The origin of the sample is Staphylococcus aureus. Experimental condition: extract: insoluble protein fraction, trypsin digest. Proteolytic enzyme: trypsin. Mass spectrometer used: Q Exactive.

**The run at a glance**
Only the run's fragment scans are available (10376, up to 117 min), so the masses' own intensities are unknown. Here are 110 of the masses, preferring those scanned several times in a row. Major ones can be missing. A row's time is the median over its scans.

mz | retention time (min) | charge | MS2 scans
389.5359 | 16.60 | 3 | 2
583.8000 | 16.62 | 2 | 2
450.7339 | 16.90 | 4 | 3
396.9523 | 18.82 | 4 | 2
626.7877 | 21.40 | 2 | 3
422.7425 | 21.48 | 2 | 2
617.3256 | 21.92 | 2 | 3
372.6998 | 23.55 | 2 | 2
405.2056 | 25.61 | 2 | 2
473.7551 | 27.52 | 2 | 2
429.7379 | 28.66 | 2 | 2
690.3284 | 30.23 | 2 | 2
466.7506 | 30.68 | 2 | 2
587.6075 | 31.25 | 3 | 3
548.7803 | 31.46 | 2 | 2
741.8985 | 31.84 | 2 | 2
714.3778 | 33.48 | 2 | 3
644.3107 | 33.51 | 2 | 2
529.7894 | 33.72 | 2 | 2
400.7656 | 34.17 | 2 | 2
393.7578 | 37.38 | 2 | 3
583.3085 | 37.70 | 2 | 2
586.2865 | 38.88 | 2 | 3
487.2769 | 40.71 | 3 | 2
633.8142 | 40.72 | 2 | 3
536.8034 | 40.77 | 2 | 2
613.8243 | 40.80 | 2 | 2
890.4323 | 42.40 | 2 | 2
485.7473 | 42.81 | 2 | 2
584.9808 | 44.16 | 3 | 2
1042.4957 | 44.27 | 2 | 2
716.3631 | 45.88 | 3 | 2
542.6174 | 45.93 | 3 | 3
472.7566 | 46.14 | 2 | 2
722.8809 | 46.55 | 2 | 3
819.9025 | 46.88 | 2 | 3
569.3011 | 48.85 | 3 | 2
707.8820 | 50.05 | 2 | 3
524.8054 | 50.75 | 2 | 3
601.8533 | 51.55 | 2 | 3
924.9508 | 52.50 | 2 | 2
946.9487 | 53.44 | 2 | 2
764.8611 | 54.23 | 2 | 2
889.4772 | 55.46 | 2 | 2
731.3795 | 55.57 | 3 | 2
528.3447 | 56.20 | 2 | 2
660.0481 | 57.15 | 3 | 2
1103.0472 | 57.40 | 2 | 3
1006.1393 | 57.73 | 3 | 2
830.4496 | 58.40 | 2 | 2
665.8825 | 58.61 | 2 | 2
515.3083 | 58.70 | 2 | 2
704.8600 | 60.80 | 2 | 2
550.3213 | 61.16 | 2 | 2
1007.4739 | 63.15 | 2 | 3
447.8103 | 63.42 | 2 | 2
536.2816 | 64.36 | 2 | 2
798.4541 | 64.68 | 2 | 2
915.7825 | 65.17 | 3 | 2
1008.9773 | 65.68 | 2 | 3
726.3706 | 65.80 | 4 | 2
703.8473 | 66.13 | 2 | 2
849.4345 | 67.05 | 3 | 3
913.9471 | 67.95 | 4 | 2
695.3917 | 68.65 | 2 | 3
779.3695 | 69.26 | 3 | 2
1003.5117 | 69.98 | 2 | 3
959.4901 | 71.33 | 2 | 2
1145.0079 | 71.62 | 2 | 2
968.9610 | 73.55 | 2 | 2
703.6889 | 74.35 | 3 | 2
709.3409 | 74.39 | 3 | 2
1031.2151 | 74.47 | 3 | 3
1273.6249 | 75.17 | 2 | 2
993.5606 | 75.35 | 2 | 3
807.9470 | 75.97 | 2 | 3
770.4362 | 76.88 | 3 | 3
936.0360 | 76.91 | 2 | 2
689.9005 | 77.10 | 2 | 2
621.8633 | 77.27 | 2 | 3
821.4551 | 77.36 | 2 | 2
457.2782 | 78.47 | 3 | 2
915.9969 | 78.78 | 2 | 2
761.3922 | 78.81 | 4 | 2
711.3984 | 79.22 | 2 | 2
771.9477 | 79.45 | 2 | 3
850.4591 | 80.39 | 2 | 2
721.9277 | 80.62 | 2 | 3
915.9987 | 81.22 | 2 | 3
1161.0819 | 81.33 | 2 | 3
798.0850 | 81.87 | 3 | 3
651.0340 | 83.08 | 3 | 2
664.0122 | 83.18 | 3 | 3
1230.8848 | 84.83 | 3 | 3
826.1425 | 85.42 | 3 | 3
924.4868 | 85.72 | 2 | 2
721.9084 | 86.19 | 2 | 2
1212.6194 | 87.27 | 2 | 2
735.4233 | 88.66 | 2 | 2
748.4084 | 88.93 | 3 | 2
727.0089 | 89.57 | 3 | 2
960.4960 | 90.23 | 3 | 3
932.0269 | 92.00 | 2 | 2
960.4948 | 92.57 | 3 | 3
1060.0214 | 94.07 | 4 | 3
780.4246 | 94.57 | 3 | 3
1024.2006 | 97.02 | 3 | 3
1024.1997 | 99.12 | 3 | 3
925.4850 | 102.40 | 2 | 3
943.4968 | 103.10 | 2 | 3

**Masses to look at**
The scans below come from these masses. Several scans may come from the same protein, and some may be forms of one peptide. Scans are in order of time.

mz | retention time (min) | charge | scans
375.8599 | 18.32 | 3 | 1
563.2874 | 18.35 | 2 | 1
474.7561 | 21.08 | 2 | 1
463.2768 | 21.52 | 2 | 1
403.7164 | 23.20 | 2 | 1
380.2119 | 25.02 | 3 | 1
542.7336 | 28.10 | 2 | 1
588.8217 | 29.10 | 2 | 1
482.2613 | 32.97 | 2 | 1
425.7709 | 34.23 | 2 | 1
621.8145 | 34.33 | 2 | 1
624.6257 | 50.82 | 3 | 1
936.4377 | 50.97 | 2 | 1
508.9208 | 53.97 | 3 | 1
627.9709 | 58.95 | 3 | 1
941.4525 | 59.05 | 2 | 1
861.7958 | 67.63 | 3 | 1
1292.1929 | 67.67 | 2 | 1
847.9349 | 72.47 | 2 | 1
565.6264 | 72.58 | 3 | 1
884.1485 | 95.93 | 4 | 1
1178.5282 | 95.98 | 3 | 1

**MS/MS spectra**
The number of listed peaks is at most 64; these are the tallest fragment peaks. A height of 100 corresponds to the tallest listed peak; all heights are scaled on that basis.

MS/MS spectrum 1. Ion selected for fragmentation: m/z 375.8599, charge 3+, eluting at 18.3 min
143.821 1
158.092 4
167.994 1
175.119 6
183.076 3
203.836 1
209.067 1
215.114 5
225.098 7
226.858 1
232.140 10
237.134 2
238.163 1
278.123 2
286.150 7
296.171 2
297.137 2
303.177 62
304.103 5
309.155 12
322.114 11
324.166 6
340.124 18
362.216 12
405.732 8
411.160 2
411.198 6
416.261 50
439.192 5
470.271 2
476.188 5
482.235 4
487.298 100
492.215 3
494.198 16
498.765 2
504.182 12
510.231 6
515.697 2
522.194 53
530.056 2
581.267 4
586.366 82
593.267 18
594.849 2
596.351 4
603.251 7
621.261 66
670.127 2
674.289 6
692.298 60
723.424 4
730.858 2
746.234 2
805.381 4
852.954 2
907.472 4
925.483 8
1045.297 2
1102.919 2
Peaks accounted for: y1-17 = 158.09; y1 = 175.12; b2-18 = 183.08; y2-17 = 215.11; internal-SH = 225.10; y2 = 232.14; internal-HV = 237.13; y3-17 = 286.15; y3 = 303.18; internal-DSH-18 = 322.11; internal-SHV = 324.17; internal-DSH = 340.12; y7(2+) = 362.22; y8(2+) = 405.73; internal-ADSH = 411.16; y4 = 416.26; internal-DSHV = 439.19; y5-17 = 470.27; y5 = 487.30; y10(2+) = 498.77; b5-18 = 522.19; y6 = 586.37; b6-18 = 621.26; b7-18 = 692.30; y7 = 723.42; b8-18 = 805.38; y9-18 = 907.47; y9 = 925.48
Likeliest peptide: EADSHVAIAGR
P(correct): 0.99
Other candidates: n/a

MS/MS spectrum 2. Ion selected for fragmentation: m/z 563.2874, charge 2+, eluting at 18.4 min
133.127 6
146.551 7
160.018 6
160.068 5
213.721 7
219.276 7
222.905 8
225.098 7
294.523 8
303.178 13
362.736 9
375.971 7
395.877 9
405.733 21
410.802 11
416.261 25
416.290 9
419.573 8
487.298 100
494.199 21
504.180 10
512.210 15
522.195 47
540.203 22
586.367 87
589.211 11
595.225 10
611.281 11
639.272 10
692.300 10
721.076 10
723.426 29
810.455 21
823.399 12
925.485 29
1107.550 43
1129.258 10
The same neutral mass as scan 1, at another charge and at about the same time. Shared peaks include that scan's y3, y4, y5, y6, y7, y8(2+) and y9.
Peaks accounted for: internal-SH = 225.10; y3 = 303.18; y8(2+) = 405.73; y4 = 416.26; y5 = 487.30; a5 = 512.21; b5-18 = 522.20; b5 = 540.20; y6 = 586.37; a6 = 611.28; b6 = 639.27; b7-18 = 692.30; y7 = 723.43; y8 = 810.46; b8 = 823.40; y9 = 925.49
Likeliest peptide: EADSHVAIAGR
P(correct): 0.99
Other candidates: n/a

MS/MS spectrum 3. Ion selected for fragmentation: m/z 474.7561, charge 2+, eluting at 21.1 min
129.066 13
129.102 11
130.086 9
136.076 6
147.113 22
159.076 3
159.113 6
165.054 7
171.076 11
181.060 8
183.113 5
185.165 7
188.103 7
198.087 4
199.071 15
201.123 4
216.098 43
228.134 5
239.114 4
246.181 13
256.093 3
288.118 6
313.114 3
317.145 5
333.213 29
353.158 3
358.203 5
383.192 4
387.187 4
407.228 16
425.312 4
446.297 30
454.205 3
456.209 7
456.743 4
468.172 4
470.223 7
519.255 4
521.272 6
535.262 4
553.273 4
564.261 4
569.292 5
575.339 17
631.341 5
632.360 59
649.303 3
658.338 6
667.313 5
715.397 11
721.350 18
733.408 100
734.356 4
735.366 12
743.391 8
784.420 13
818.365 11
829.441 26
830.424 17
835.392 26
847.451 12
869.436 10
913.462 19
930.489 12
Peaks accounted for: y1-18 = 129.10; y1-17 = 130.09; y1 = 147.11; internal-TG = 159.08; internal-LS-18 = 183.11; a2 = 188.10; b2-18 = 198.09; b2-17 = 199.07; internal-LS = 201.12; b2 = 216.10; y2 = 246.18; internal-TGE = 288.12; b3 = 317.15; y3 = 333.21; y7-18(2+) = 358.20; internal-GELS = 387.19; y4 = 446.30; y5 = 575.34; y6 = 632.36; y7-18 = 715.40; y7 = 733.41; y8-18 = 829.44; y8-17 = 830.42; y8 = 847.45
Likeliest peptide: TNTGELSVK
P(correct): 0.90
Other candidates: n/a

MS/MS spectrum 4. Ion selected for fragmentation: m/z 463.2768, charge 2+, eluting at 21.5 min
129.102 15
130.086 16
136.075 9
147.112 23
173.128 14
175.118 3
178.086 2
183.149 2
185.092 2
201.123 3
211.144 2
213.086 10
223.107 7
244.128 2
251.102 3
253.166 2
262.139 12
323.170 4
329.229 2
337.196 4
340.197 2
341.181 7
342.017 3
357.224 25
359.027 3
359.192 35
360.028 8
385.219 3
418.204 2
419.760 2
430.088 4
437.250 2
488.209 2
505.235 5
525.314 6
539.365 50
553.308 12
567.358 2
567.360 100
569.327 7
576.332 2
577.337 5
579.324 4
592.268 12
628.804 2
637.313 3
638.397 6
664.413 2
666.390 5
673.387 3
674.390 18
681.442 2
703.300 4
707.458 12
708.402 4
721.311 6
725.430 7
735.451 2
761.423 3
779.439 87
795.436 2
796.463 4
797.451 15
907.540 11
Peaks accounted for: y1-18 = 129.10; y1-17 = 130.09; y1 = 147.11; a2 = 173.13; internal-PL-28 = 183.15; internal-PD-28 = 185.09; b2 = 201.12; internal-PL = 211.14; internal-PD = 213.09; y2-18 = 244.13; y2 = 262.14; a3 = 329.23; b3-17 = 340.20; y3-18 = 341.18; b3 = 357.22; y3 = 359.19; y7(2+) = 419.76; b4-17 = 437.25; a5 = 539.37; b5 = 567.36; y5 = 569.33; b6 = 664.41; y6-17 = 708.40; y6 = 725.43; b7-18 = 761.42; b7 = 779.44
Likeliest peptide: SLRPLPDK
P(correct): 0.99
Other candidates: n/a

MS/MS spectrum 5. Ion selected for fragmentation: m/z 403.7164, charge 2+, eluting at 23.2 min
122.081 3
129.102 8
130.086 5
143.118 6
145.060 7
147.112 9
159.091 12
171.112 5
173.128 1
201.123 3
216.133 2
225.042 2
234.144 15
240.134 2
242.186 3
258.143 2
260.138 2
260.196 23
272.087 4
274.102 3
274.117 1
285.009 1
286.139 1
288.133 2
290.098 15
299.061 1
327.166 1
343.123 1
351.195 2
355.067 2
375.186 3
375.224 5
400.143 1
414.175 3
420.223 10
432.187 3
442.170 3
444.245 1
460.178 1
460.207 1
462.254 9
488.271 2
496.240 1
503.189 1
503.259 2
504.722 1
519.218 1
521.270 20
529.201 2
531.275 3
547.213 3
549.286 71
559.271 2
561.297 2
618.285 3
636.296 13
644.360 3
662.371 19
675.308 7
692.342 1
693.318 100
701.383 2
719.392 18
Peaks accounted for: y1-18 = 129.10; y1-17 = 130.09; b2 = 145.06; y1 = 147.11; b3-18 = 240.13; y2-18 = 242.19; b3 = 258.14; y2 = 260.20; internal-SSD-18 = 272.09; internal-SSD = 290.10; b4-18 = 327.17; y7-18(2+) = 351.20; y3 = 375.22; y4-18 = 444.25; y4 = 462.25; y5-18 = 531.28; y5 = 549.29; y6-18 = 644.36; y6 = 662.37; y7-18 = 701.38; y7 = 719.39
Likeliest peptide: SGLSSDLK
P(correct): 0.99
Other candidates: n/a

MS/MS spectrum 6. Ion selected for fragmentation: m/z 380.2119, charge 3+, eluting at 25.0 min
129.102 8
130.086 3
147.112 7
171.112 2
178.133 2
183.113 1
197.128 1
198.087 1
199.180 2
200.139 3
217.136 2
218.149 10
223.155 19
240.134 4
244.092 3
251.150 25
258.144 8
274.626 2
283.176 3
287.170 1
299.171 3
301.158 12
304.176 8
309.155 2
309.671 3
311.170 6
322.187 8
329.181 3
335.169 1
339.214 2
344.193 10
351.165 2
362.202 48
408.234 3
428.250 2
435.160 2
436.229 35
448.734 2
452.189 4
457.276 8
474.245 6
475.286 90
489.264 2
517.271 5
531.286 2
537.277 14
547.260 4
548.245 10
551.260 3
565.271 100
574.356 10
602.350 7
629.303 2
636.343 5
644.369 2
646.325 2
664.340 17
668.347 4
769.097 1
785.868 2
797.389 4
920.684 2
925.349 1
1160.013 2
Peaks accounted for: y1-18 = 129.10; y1-17 = 130.09; y1 = 147.11; internal-LG = 171.11; y2-18 = 200.14; y2 = 218.15; a2 = 223.16; internal-LGS-18 = 240.13; internal-NE = 244.09; b2 = 251.15; internal-LGS = 258.14; b5-17(2+) = 274.63; y3-18 = 287.17; internal-IAN = 299.17; b3-18 = 304.18; b3 = 322.19; internal-LGSA = 329.18; y4-18 = 344.19; y4 = 362.20; a4 = 408.23; b4 = 436.23; y5-18 = 457.28; y5 = 475.29; a5 = 537.28; b5-18 = 547.26; b5-17 = 548.25; b5 = 565.27; y6 = 574.36; a6 = 636.34; b6-18 = 646.33; b6 = 664.34
Likeliest peptide: HIANEVLGSAK
P(correct): 0.99
Other candidates: n/a

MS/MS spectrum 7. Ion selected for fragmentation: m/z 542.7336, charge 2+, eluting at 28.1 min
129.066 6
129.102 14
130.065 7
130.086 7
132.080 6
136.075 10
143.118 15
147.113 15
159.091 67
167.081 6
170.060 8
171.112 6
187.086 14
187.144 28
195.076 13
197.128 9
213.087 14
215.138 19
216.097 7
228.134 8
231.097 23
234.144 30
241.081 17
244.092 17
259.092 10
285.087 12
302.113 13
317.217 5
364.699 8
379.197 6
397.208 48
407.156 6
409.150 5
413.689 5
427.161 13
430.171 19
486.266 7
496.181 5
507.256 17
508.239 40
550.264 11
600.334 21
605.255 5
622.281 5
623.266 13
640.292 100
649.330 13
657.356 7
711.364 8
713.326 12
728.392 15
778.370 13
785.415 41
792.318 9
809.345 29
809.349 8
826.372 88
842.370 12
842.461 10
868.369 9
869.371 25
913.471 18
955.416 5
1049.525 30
Peaks accounted for: y1-18 = 129.10; y1-17 = 130.09; immonium Y = 136.08; y1 = 147.11; immonium W = 159.09; internal-DQ-28 = 216.10; a2 = 231.10; y2 = 234.14; b2-18 = 241.08; internal-DQ = 244.09; b2 = 259.09; internal-WD = 302.11; y3-18 = 379.20; y3 = 397.21; internal-DQY = 407.16; y6(2+) = 413.69; b3-18 = 427.16; internal-WDQ = 430.17; y4-18 = 507.26; y4-17 = 508.24; y5-18 = 622.28; y5-17 = 623.27; y5 = 640.29; y6-17 = 809.35; y6 = 826.37; y7 = 955.42
Likeliest peptide: EEWDQYSK
P(correct): 0.99
Other candidates: n/a

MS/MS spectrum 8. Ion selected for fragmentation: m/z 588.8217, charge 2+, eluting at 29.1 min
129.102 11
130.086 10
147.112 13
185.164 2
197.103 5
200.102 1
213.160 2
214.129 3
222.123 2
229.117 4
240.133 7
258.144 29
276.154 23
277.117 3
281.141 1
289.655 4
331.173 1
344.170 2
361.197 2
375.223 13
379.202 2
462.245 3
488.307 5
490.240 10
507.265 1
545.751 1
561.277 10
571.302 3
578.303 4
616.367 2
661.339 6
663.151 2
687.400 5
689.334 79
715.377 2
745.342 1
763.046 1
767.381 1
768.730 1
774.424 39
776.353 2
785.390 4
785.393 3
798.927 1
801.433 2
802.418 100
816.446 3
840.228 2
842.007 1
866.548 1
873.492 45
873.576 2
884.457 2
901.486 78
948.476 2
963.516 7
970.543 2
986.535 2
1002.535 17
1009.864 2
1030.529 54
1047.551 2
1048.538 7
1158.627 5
Peaks accounted for: y1-18 = 129.10; y1-17 = 130.09; y1 = 147.11; internal-LV-28 = 185.16; b2-17 = 197.10; internal-AQ = 200.10; internal-LV = 213.16; b2 = 214.13; internal-VE = 229.12; y2-18 = 258.14; y2 = 276.15; internal-FE = 277.12; b5(2+) = 281.14; b3-17 = 344.17; b3 = 361.20; y3 = 375.22; a4 = 462.25; y4 = 488.31; b4 = 490.24; b5 = 561.28; y5 = 616.37; a6 = 661.34; y6 = 687.40; b6 = 689.33; a7 = 774.42; b7-17 = 785.39; b7 = 802.42; y7 = 816.45; a8 = 873.49; b8-17 = 884.46; b8 = 901.49; y8 = 963.52; a9 = 1002.54; b9 = 1030.53
Likeliest peptide: GRFEAQLVEK
P(correct): 0.99
Other candidates: n/a

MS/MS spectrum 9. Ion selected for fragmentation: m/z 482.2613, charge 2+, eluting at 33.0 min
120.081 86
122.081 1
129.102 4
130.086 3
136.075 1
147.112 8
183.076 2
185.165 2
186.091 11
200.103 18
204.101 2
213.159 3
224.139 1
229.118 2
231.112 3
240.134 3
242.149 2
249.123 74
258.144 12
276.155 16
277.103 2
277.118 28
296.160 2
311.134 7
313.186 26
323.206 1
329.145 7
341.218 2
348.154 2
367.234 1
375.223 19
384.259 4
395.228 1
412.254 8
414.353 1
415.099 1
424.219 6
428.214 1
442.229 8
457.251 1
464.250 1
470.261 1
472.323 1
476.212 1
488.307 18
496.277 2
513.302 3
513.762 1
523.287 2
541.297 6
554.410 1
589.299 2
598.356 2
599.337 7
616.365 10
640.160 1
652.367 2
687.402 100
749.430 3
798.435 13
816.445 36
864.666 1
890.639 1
Against scan 8, this peptide measures about 213.12 Da lighter. Shared peaks include scan 8's y1, y2, y3, y4, y5, y6 and y7. Moved by the same mass: scan 8's b4 to 277.12 (b2 here), b5 to 348.15 (b3 here), b6 to 476.21 (b4 here), b7 to 589.30 (b5 here).
Peaks accounted for: immonium F = 120.08; y1-18 = 129.10; y1-17 = 130.09; y1 = 147.11; internal-LV-28 = 185.17; internal-AQ = 200.10; internal-LV = 213.16; internal-VE = 229.12; internal-QL = 242.15; a2 = 249.12; y2-18 = 258.14; y2 = 276.16; b2 = 277.12; internal-EAQ-18 = 311.13; internal-AQL = 313.19; internal-EAQ = 329.15; internal-QLV = 341.22; b3 = 348.15; y3 = 375.22; internal-AQLV = 412.25; internal-EAQL = 442.23; internal-QLVE = 470.26; b4 = 476.21; y4 = 488.31; b5 = 589.30; y5-18 = 598.36; y5-17 = 599.34; y5 = 616.37; y6 = 687.40; y7-18 = 798.44; y7 = 816.45
Likeliest peptide: FEAQLVEK
P(correct): 0.99
Other candidates: n/a

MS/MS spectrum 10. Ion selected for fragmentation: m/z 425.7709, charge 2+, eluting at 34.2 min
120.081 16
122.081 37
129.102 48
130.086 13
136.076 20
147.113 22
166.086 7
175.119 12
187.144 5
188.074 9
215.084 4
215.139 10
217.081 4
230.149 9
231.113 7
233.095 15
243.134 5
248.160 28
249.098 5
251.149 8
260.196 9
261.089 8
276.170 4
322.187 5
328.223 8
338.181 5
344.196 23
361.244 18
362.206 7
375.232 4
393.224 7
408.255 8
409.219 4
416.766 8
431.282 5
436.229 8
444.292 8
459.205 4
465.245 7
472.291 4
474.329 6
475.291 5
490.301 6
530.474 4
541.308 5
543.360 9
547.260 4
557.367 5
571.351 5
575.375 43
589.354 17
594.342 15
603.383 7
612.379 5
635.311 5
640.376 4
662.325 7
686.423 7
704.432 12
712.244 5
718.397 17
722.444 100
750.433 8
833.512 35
Peaks accounted for: immonium F = 120.08; y1-18 = 129.10; y1-17 = 130.09; y1 = 147.11; y2-18 = 230.15; y2 = 248.16; b2 = 276.17; internal-TLL = 328.22; internal-FTL-18 = 344.20; y3 = 361.24; internal-FTL = 362.21; parent-18(2+) = 416.77; b4-18 = 472.29; y4 = 474.33; internal-FTLL = 475.29; b4 = 490.30; y5-18 = 557.37; y5 = 575.38; b5 = 603.38; b6-18 = 686.42; b6 = 704.43; y6 = 722.44
Likeliest peptide: KFTLLTK
P(correct): 0.90
Other candidates: n/a

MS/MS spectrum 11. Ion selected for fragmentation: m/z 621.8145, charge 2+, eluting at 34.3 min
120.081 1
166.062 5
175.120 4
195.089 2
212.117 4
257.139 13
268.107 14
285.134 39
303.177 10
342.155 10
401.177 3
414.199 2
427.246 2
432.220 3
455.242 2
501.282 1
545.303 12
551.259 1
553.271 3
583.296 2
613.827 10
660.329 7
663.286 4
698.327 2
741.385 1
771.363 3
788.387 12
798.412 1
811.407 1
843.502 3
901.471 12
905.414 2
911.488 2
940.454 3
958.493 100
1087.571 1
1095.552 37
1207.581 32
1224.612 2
Peaks accounted for: immonium F = 120.08; y1 = 175.12; internal-HG = 195.09; a2 = 257.14; b2 = 285.13; y2 = 303.18; b3 = 342.16; internal-GLQD = 414.20; a4 = 427.25; y3 = 432.22; b4 = 455.24; y4 = 545.30; b5 = 583.30; y5 = 660.33; b6 = 698.33; y6-17 = 771.36; y6 = 788.39; b7 = 811.41; y7 = 901.47; b8 = 940.45; y8 = 958.49; y9 = 1095.55
Likeliest peptide: FHGLQDIEQR
P(correct): 0.99
Other candidates: n/a

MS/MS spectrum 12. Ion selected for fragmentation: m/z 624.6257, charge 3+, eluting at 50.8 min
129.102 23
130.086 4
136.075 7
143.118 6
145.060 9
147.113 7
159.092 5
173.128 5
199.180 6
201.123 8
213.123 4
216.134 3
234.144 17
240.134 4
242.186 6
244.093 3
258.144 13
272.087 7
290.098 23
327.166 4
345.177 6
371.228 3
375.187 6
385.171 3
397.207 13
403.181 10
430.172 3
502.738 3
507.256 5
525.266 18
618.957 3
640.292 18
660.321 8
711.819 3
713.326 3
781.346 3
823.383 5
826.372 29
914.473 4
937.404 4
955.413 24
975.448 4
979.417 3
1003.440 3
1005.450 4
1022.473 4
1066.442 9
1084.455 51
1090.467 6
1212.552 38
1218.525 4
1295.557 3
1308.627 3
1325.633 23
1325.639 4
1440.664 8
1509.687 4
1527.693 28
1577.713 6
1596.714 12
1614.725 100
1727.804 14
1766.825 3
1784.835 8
Compared with scan 7, this peptide measures about 787.40 Da heavier. Shared peaks include scan 7's y1, y2, y3, y5, y6 and y7.
Peaks accounted for: y1-18 = 129.10; y1-17 = 130.09; immonium Y = 136.08; b2 = 145.06; y1 = 147.11; immonium W = 159.09; internal-LS-28 = 173.13; internal-LS = 201.12; y2-18 = 216.13; y2 = 234.14; b3-18 = 240.13; internal-LK = 242.19; internal-DQ = 244.09; b3 = 258.14; internal-SSD-18 = 272.09; internal-SSD = 290.10; b4-18 = 327.17; b4 = 345.18; internal-LKE = 371.23; y3 = 397.21; internal-LSSD = 403.18; internal-WDQ = 430.17; y4-18 = 507.26; y4 = 525.27; y5 = 640.29; b7 = 660.32; y6 = 826.37; y7-18 = 937.40; y7 = 955.41; y8-18 = 1066.44; y8 = 1084.46; y9 = 1212.55; y10 = 1325.64; y11 = 1440.66; y12-18 = 1509.69; y12 = 1527.69; y13-18 = 1596.71; y13 = 1614.73; y14 = 1727.80; y15-18 = 1766.83; y15 = 1784.84
Likeliest peptide: SGLSSDLKEEWDQYSK
P(correct): 0.99
Other candidates: n/a

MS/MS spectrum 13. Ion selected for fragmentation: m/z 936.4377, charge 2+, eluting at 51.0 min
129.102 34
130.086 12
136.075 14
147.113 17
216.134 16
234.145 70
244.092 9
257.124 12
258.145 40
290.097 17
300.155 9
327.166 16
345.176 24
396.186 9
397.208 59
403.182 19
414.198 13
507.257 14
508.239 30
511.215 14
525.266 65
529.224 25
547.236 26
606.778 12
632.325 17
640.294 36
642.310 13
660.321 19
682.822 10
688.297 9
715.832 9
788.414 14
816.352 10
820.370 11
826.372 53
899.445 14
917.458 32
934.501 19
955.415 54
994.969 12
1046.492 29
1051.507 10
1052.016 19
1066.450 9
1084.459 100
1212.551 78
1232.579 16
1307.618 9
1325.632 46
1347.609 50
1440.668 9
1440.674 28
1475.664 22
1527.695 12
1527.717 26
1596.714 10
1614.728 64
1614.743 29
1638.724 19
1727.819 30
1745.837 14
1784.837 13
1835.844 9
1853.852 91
The same neutral mass as scan 12, in a different charge state and at about the same time. The peaks in common include scan 12's y8, y9, y10, y11, y12, y13, y14 and y15.
Peaks accounted for: y1-18 = 129.10; y1-17 = 130.09; immonium Y = 136.08; y1 = 147.11; y2-18 = 216.13; y2 = 234.15; internal-DQ = 244.09; b3 = 258.15; internal-SSD = 290.10; b4-18 = 327.17; b4 = 345.18; y3 = 397.21; internal-LSSD = 403.18; b5-18 = 414.20; y4-18 = 507.26; y4-17 = 508.24; y4 = 525.27; b6-18 = 529.22; b6 = 547.24; y9(2+) = 606.78; a7 = 632.33; y5 = 640.29; b7-18 = 642.31; b7 = 660.32; b8 = 788.41; y6 = 826.37; b9-18 = 899.45; b9 = 917.46; y7 = 955.42; b10 = 1046.49; y8-18 = 1066.45; y8 = 1084.46; y9 = 1212.55; b11 = 1232.58; y10-18 = 1307.62; y10 = 1325.63; b12 = 1347.61; y11 = 1440.67; b13 = 1475.66; y12 = 1527.70; y13-18 = 1596.71; y13 = 1614.73; b14 = 1638.72; y14 = 1727.82; y15 = 1784.84
Likeliest peptide: SGLSSDLKEEWDQYSK
P(correct): 0.99
Other candidates: n/a

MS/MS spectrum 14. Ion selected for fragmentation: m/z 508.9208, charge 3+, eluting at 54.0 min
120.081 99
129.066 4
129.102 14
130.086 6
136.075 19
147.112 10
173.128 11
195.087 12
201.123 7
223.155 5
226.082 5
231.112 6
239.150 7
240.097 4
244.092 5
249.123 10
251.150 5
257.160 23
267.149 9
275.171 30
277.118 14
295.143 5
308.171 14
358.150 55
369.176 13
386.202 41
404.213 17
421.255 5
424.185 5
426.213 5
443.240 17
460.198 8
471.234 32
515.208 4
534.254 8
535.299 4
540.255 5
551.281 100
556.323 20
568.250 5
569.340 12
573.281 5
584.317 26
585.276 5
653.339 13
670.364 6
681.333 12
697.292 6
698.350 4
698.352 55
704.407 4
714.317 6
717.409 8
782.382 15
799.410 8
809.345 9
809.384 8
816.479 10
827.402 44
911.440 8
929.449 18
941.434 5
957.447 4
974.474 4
Peaks accounted for: immonium F = 120.08; y1-18 = 129.10; y1-17 = 130.09; immonium Y = 136.08; y1 = 147.11; internal-GH = 195.09; internal-HI-28 = 223.16; internal-NE-18 = 226.08; internal-NE = 244.09; internal-EF-28 = 249.12; internal-HI = 251.15; y2-18 = 257.16; internal-FF-28 = 267.15; y2 = 275.17; internal-EF = 277.12; internal-FF = 295.14; internal-GHI = 308.17; b3 = 358.15; y3-18 = 386.20; y3 = 404.21; internal-GHIL = 421.26; internal-EFF = 424.19; a4 = 443.24; b4 = 471.23; y4-17 = 534.25; y4 = 551.28; a5 = 556.32; b5 = 584.32; a7 = 799.41; b7-18 = 809.38; b7 = 827.40; y7 = 941.43; b8-17 = 957.45; b8 = 974.47
Likeliest peptide: YGHILNEFFEQK
P(correct): 0.99
Other candidates: n/a

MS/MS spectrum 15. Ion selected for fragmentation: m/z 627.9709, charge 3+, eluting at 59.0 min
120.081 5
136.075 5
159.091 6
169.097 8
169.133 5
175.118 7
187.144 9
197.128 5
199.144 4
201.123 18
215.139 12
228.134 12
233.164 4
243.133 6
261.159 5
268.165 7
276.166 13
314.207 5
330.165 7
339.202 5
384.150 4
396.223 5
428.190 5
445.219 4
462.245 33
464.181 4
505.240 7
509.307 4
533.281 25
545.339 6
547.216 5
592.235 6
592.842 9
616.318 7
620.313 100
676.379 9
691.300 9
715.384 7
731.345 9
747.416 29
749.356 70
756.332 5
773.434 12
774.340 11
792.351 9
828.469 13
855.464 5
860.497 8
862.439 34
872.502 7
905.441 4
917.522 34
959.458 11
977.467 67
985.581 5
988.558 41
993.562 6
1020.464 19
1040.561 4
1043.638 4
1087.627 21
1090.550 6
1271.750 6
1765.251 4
Peaks accounted for: immonium Y = 136.08; immonium W = 159.09; y1 = 175.12; internal-TI-28 = 187.14; internal-TI-18 = 197.13; internal-TI = 215.14; b2 = 228.13; internal-LE = 243.13; y2 = 276.17; internal-TID = 330.17; y3-17 = 445.22; y3 = 462.25; b4 = 505.24; y4 = 533.28; y5 = 620.31; b6 = 691.30; y6-18 = 731.35; y6 = 749.36; b7-18 = 774.34; b7 = 792.35; y7 = 862.44; b8 = 905.44; y8-18 = 959.46; y8 = 977.47; b9 = 1020.46; y9 = 1090.55
Likeliest peptide: VQYNGETIDLESAWTR
P(correct): 0.99
Other candidates: n/a

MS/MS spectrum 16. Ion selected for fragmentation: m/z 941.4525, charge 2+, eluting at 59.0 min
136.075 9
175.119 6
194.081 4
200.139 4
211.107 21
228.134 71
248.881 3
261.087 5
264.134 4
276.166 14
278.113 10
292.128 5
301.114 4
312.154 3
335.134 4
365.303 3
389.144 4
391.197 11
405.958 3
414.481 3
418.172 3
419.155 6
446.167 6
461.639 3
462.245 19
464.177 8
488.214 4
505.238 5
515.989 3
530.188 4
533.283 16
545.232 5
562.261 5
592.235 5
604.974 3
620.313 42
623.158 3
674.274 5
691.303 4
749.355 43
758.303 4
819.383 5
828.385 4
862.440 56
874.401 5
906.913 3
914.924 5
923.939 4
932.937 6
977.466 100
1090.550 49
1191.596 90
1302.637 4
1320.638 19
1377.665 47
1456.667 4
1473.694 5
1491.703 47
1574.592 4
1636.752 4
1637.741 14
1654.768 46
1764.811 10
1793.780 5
The same neutral mass as scan 15, in a different charge state and at about the same time. Recurring here: that scan's y2, y3, y4, y5, y6, y7, y8 and y9.
Peaks accounted for: immonium Y = 136.08; y1 = 175.12; a2 = 200.14; b2-17 = 211.11; b2 = 228.13; internal-QY-28 = 264.13; y2 = 276.17; internal-YN = 278.11; internal-QY = 292.13; internal-NGE = 301.11; internal-YNG = 335.13; b3 = 391.20; y3 = 462.25; internal-YNGE = 464.18; b4-17 = 488.21; b4 = 505.24; y4 = 533.28; b5-17 = 545.23; b5 = 562.26; y5 = 620.31; b6-17 = 674.27; b6 = 691.30; y6 = 749.36; y7 = 862.44; parent-17(2+) = 932.94; y8 = 977.47; y9 = 1090.55; y10 = 1191.60; y11-18 = 1302.64; y11 = 1320.64; y12 = 1377.67; y13-18 = 1473.69; y13 = 1491.70; y14-18 = 1636.75; y14-17 = 1637.74; y14 = 1654.77; y15-18 = 1764.81
Likeliest peptide: VQYNGETIDLESAWTR
P(correct): 0.99
Other candidates: n/a

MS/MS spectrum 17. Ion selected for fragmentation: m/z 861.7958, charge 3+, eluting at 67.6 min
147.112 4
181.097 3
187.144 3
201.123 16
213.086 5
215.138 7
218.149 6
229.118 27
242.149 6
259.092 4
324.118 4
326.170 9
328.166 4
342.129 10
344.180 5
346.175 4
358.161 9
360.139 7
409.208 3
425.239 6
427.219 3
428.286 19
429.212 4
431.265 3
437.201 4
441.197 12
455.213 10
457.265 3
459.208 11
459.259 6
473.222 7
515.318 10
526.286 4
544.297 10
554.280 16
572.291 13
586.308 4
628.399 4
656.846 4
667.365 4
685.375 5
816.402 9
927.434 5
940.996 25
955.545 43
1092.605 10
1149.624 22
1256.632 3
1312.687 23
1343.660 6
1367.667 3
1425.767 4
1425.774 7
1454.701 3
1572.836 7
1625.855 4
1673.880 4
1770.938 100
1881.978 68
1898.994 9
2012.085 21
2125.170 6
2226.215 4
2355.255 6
Peaks accounted for: y1 = 147.11; internal-TL-28 = 187.14; a2 = 201.12; internal-TL = 215.14; y2 = 218.15; b2 = 229.12; internal-IQ = 242.15; internal-EE = 259.09; internal-ETL-18 = 326.17; internal-PTF-18 = 328.17; internal-EET-18 = 342.13; internal-ETL = 344.18; internal-PTF = 346.18; b3 = 358.16; internal-EET = 360.14; internal-EISP = 427.22; y4 = 428.29; b4-18 = 441.20; internal-ETLI = 457.27; b4 = 459.21; internal-PTFI = 459.26; internal-EETL = 473.22; y5 = 515.32; a5 = 544.30; b5-18 = 554.28; b5 = 572.29; y6 = 628.40; y12(2+) = 656.85; b6-18 = 667.37; b6 = 685.38; y17-18(2+) = 941.00; y9 = 955.55; y10 = 1092.61; y11 = 1149.62; y12 = 1312.69; y13 = 1425.77; y14 = 1572.84; y15 = 1673.88; y16 = 1770.94; y17-17 = 1881.98; y17 = 1898.99; y18 = 2012.09; y19 = 2125.17; y20 = 2226.22; y21 = 2355.26
Likeliest peptide: VEETLIQPTFIYGHPTEISPLAK
P(correct): 0.99
Other candidates: n/a

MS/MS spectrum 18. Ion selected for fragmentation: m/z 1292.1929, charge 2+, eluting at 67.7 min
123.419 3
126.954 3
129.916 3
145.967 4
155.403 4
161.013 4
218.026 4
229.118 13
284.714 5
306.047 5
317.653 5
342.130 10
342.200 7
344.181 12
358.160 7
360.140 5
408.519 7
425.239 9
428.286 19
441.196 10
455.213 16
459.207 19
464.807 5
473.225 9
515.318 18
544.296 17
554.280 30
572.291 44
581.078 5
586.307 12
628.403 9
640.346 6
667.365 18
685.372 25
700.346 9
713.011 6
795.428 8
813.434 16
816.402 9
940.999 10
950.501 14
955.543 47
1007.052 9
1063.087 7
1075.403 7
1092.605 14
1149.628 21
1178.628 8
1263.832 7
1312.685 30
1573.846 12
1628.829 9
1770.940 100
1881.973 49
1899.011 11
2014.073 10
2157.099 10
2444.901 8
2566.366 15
The same neutral mass as scan 17, at another charge and at about the same time. Shared peaks include that scan's y5, y6, y9, y10, y11, y12, y16 and y17.
Peaks accounted for: b2 = 229.12; internal-EET-18 = 342.13; internal-ETL = 344.18; b3 = 358.16; internal-EET = 360.14; y4 = 428.29; b4-18 = 441.20; b4 = 459.21; internal-EETL = 473.23; y5 = 515.32; a5 = 544.30; b5-18 = 554.28; b5 = 572.29; y6 = 628.40; b6-18 = 667.37; b6 = 685.37; b7-18 = 795.43; b7 = 813.43; y17-18(2+) = 941.00; y9 = 955.54; y19(2+) = 1063.09; y10 = 1092.61; y11 = 1149.63; y12 = 1312.69; b14 = 1628.83; y16 = 1770.94; y17-17 = 1881.97; y17 = 1899.01
Likeliest peptide: VEETLIQPTFIYGHPTEISPLAK
P(correct): 0.99
Other candidates: n/a

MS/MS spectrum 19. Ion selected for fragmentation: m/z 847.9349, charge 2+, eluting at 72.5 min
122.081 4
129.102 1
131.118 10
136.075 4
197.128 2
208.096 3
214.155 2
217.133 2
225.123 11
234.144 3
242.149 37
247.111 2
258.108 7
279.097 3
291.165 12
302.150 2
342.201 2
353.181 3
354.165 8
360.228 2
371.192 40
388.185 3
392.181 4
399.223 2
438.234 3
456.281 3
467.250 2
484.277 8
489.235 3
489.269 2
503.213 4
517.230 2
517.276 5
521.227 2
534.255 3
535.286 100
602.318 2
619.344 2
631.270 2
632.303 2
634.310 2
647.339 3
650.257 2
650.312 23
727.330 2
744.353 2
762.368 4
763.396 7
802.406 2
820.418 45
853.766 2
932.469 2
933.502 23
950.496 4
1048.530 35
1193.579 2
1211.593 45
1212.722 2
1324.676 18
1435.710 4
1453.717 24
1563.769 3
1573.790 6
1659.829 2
Peaks accounted for: y1-18 = 129.10; immonium Y = 136.08; a2 = 214.16; b2-17 = 225.12; y2 = 234.14; b2 = 242.15; internal-QE = 258.11; internal-YD = 279.10; y3 = 291.17; internal-PFG = 302.15; b3-18 = 353.18; b3-17 = 354.17; b3 = 371.19; internal-LYD = 392.18; internal-DLGI = 399.22; y4 = 438.23; a4 = 456.28; y9(2+) = 467.25; b4 = 484.28; y5-18 = 517.28; internal-ELYD = 521.23; internal-QELY = 534.26; y5 = 535.29; a5 = 619.34; y6-18 = 632.30; b5 = 647.34; y6 = 650.31; b6-18 = 744.35; b6 = 762.37; y7 = 763.40; y8-18 = 802.41; y8 = 820.42; b8 = 932.47; y9 = 933.50; y10 = 1048.53; y11-18 = 1193.58; y11 = 1211.59; y12 = 1324.68; y13-18 = 1435.71; y13 = 1453.72; y14-18 = 1563.77
Likeliest peptide: LQELYDLGIDPFGSK
P(correct): 0.99
Other candidates: n/a

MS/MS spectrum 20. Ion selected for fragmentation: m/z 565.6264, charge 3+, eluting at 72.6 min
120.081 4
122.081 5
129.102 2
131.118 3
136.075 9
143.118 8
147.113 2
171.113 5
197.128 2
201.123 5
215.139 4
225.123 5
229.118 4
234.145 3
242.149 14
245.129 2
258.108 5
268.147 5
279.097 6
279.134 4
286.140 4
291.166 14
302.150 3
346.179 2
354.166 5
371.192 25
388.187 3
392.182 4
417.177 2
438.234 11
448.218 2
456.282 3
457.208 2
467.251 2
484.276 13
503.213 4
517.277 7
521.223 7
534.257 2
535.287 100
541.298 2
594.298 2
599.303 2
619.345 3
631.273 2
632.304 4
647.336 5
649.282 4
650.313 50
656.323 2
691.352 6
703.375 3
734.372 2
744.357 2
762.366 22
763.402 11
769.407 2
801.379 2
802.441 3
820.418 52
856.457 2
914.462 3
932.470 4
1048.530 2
The same neutral mass as scan 19, at another charge and at about the same time. Shared peaks include scan 19's y3, y4, y5, y6, y7, y8, y9(2+) and y10.
Peaks accounted for: immonium F = 120.08; y1-18 = 129.10; immonium Y = 136.08; internal-LG-28 = 143.12; y1 = 147.11; internal-LG = 171.11; internal-DL-28 = 201.12; b2-17 = 225.12; internal-DL = 229.12; y2 = 234.15; b2 = 242.15; internal-PF = 245.13; internal-QE = 258.11; y5(2+) = 268.15; internal-YD = 279.10; internal-DLG = 286.14; y3 = 291.17; internal-PFG = 302.15; b3-17 = 354.17; b3 = 371.19; internal-LYD = 392.18; internal-DPFG = 417.18; y4 = 438.23; a4 = 456.28; y9(2+) = 467.25; b4 = 484.28; y5-18 = 517.28; internal-ELYD = 521.22; internal-QELY = 534.26; y5 = 535.29; a5 = 619.35; y6-18 = 632.30; b5 = 647.34; y6 = 650.31; a6 = 734.37; b6-18 = 744.36; b6 = 762.37; y7 = 763.40; y8 = 820.42; b8-18 = 914.46; b8 = 932.47; y10 = 1048.53
Likeliest peptide: LQELYDLGIDPFGSK
P(correct): 0.99
Other candidates: n/a

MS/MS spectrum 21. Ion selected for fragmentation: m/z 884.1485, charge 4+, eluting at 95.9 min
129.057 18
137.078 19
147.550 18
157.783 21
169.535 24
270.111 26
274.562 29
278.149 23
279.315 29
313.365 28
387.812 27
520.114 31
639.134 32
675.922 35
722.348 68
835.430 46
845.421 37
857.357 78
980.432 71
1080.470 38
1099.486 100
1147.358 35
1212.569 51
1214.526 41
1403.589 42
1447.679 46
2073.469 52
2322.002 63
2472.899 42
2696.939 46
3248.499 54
Peaks accounted for: y6 = 722.35; y7 = 835.43; b7 = 857.36; b9 = 1099.49; b10 = 1212.57; y19 = 2322.00
Likeliest peptide: HNPEFTMIELYEAYADYHDIMDLTESMVR
P(correct): 0.60
Other candidates: n/a

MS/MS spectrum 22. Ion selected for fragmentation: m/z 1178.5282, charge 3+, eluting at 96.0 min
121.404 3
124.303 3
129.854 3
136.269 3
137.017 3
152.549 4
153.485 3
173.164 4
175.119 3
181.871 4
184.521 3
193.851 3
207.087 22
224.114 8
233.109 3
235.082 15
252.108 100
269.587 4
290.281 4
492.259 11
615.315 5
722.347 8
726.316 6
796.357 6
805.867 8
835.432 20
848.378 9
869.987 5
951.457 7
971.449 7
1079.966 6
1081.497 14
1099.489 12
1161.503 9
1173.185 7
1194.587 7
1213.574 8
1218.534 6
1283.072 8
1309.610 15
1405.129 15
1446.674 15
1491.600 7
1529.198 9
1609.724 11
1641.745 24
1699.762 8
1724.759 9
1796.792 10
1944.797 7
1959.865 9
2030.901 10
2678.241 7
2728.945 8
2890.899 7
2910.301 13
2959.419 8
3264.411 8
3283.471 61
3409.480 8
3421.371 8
Peaks accounted for: y1 = 175.12; a2 = 224.11; b2-17 = 235.08; b2 = 252.11; y4 = 492.26; y6 = 722.35; b6 = 726.32; y13-18(2+) = 796.36; y7 = 835.43; y18(2+) = 1079.97; y9 = 1081.50; b9 = 1099.49; y19(2+) = 1161.50; y10 = 1194.59; b20-17(2+) = 1218.53; y11 = 1309.61; y12 = 1446.67; y13 = 1609.72; y27(2+) = 1641.75; y14 = 1724.76; y27-18 = 3264.41
Likeliest peptide: HNPEFTMIELYEAYADYHDIMDLTESMVR
P(correct): 0.99
Other candidates: n/a

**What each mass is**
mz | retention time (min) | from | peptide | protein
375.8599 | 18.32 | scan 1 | EADSHVAIAGR | lysS
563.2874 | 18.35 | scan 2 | EADSHVAIAGR | lysS
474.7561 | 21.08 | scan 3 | TNTGELSVK | lysS
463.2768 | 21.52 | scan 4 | SLRPLPDK | lysS
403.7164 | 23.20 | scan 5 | SGLSSDLK | lysS
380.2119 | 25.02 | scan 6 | HIANEVLGSAK | lysS
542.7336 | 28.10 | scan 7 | EEWDQYSK | lysS
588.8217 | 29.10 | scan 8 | GRFEAQLVEK | lysS
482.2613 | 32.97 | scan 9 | FEAQLVEK | lysS
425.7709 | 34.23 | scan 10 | KFTLLTK | lysS
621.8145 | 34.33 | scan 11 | FHGLQDIEQR | lysS
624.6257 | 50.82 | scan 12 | SGLSSDLKEEWDQYSK | lysS
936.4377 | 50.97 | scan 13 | SGLSSDLKEEWDQYSK | lysS
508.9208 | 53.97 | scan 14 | YGHILNEFFEQK | lysS
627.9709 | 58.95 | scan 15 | VQYNGETIDLESAWTR | lysS
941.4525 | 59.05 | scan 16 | VQYNGETIDLESAWTR | lysS
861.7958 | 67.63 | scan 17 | VEETLIQPTFIYGHPTEISPLAK | lysS
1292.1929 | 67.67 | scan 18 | VEETLIQPTFIYGHPTEISPLAK | lysS
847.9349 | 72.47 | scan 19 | LQELYDLGIDPFGSK | lysS
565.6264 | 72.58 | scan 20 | LQELYDLGIDPFGSK | lysS
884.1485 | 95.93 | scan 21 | HNPEFTMIELYEAYADYHDIMDLTESMVR (uncertain) | lysS, if the peptide is right
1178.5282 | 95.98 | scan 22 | HNPEFTMIELYEAYADYHDIMDLTESMVR | lysS

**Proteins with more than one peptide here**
- Scans 1, 2, 3, 4, 5, 6, 7, 8, 9, 10, 11, 12, 13, 14, 15, 16, 17, 18, 19, 20 and 22: 16 peptides of Lysine--tRNA ligase (lysS, P67609). These scans cover residues 16-30, 34-49, 56-66, 123-131, 134-158, 263-318, 359-393 and 429-438 of its 495 residues. Scan 21 may belong here too.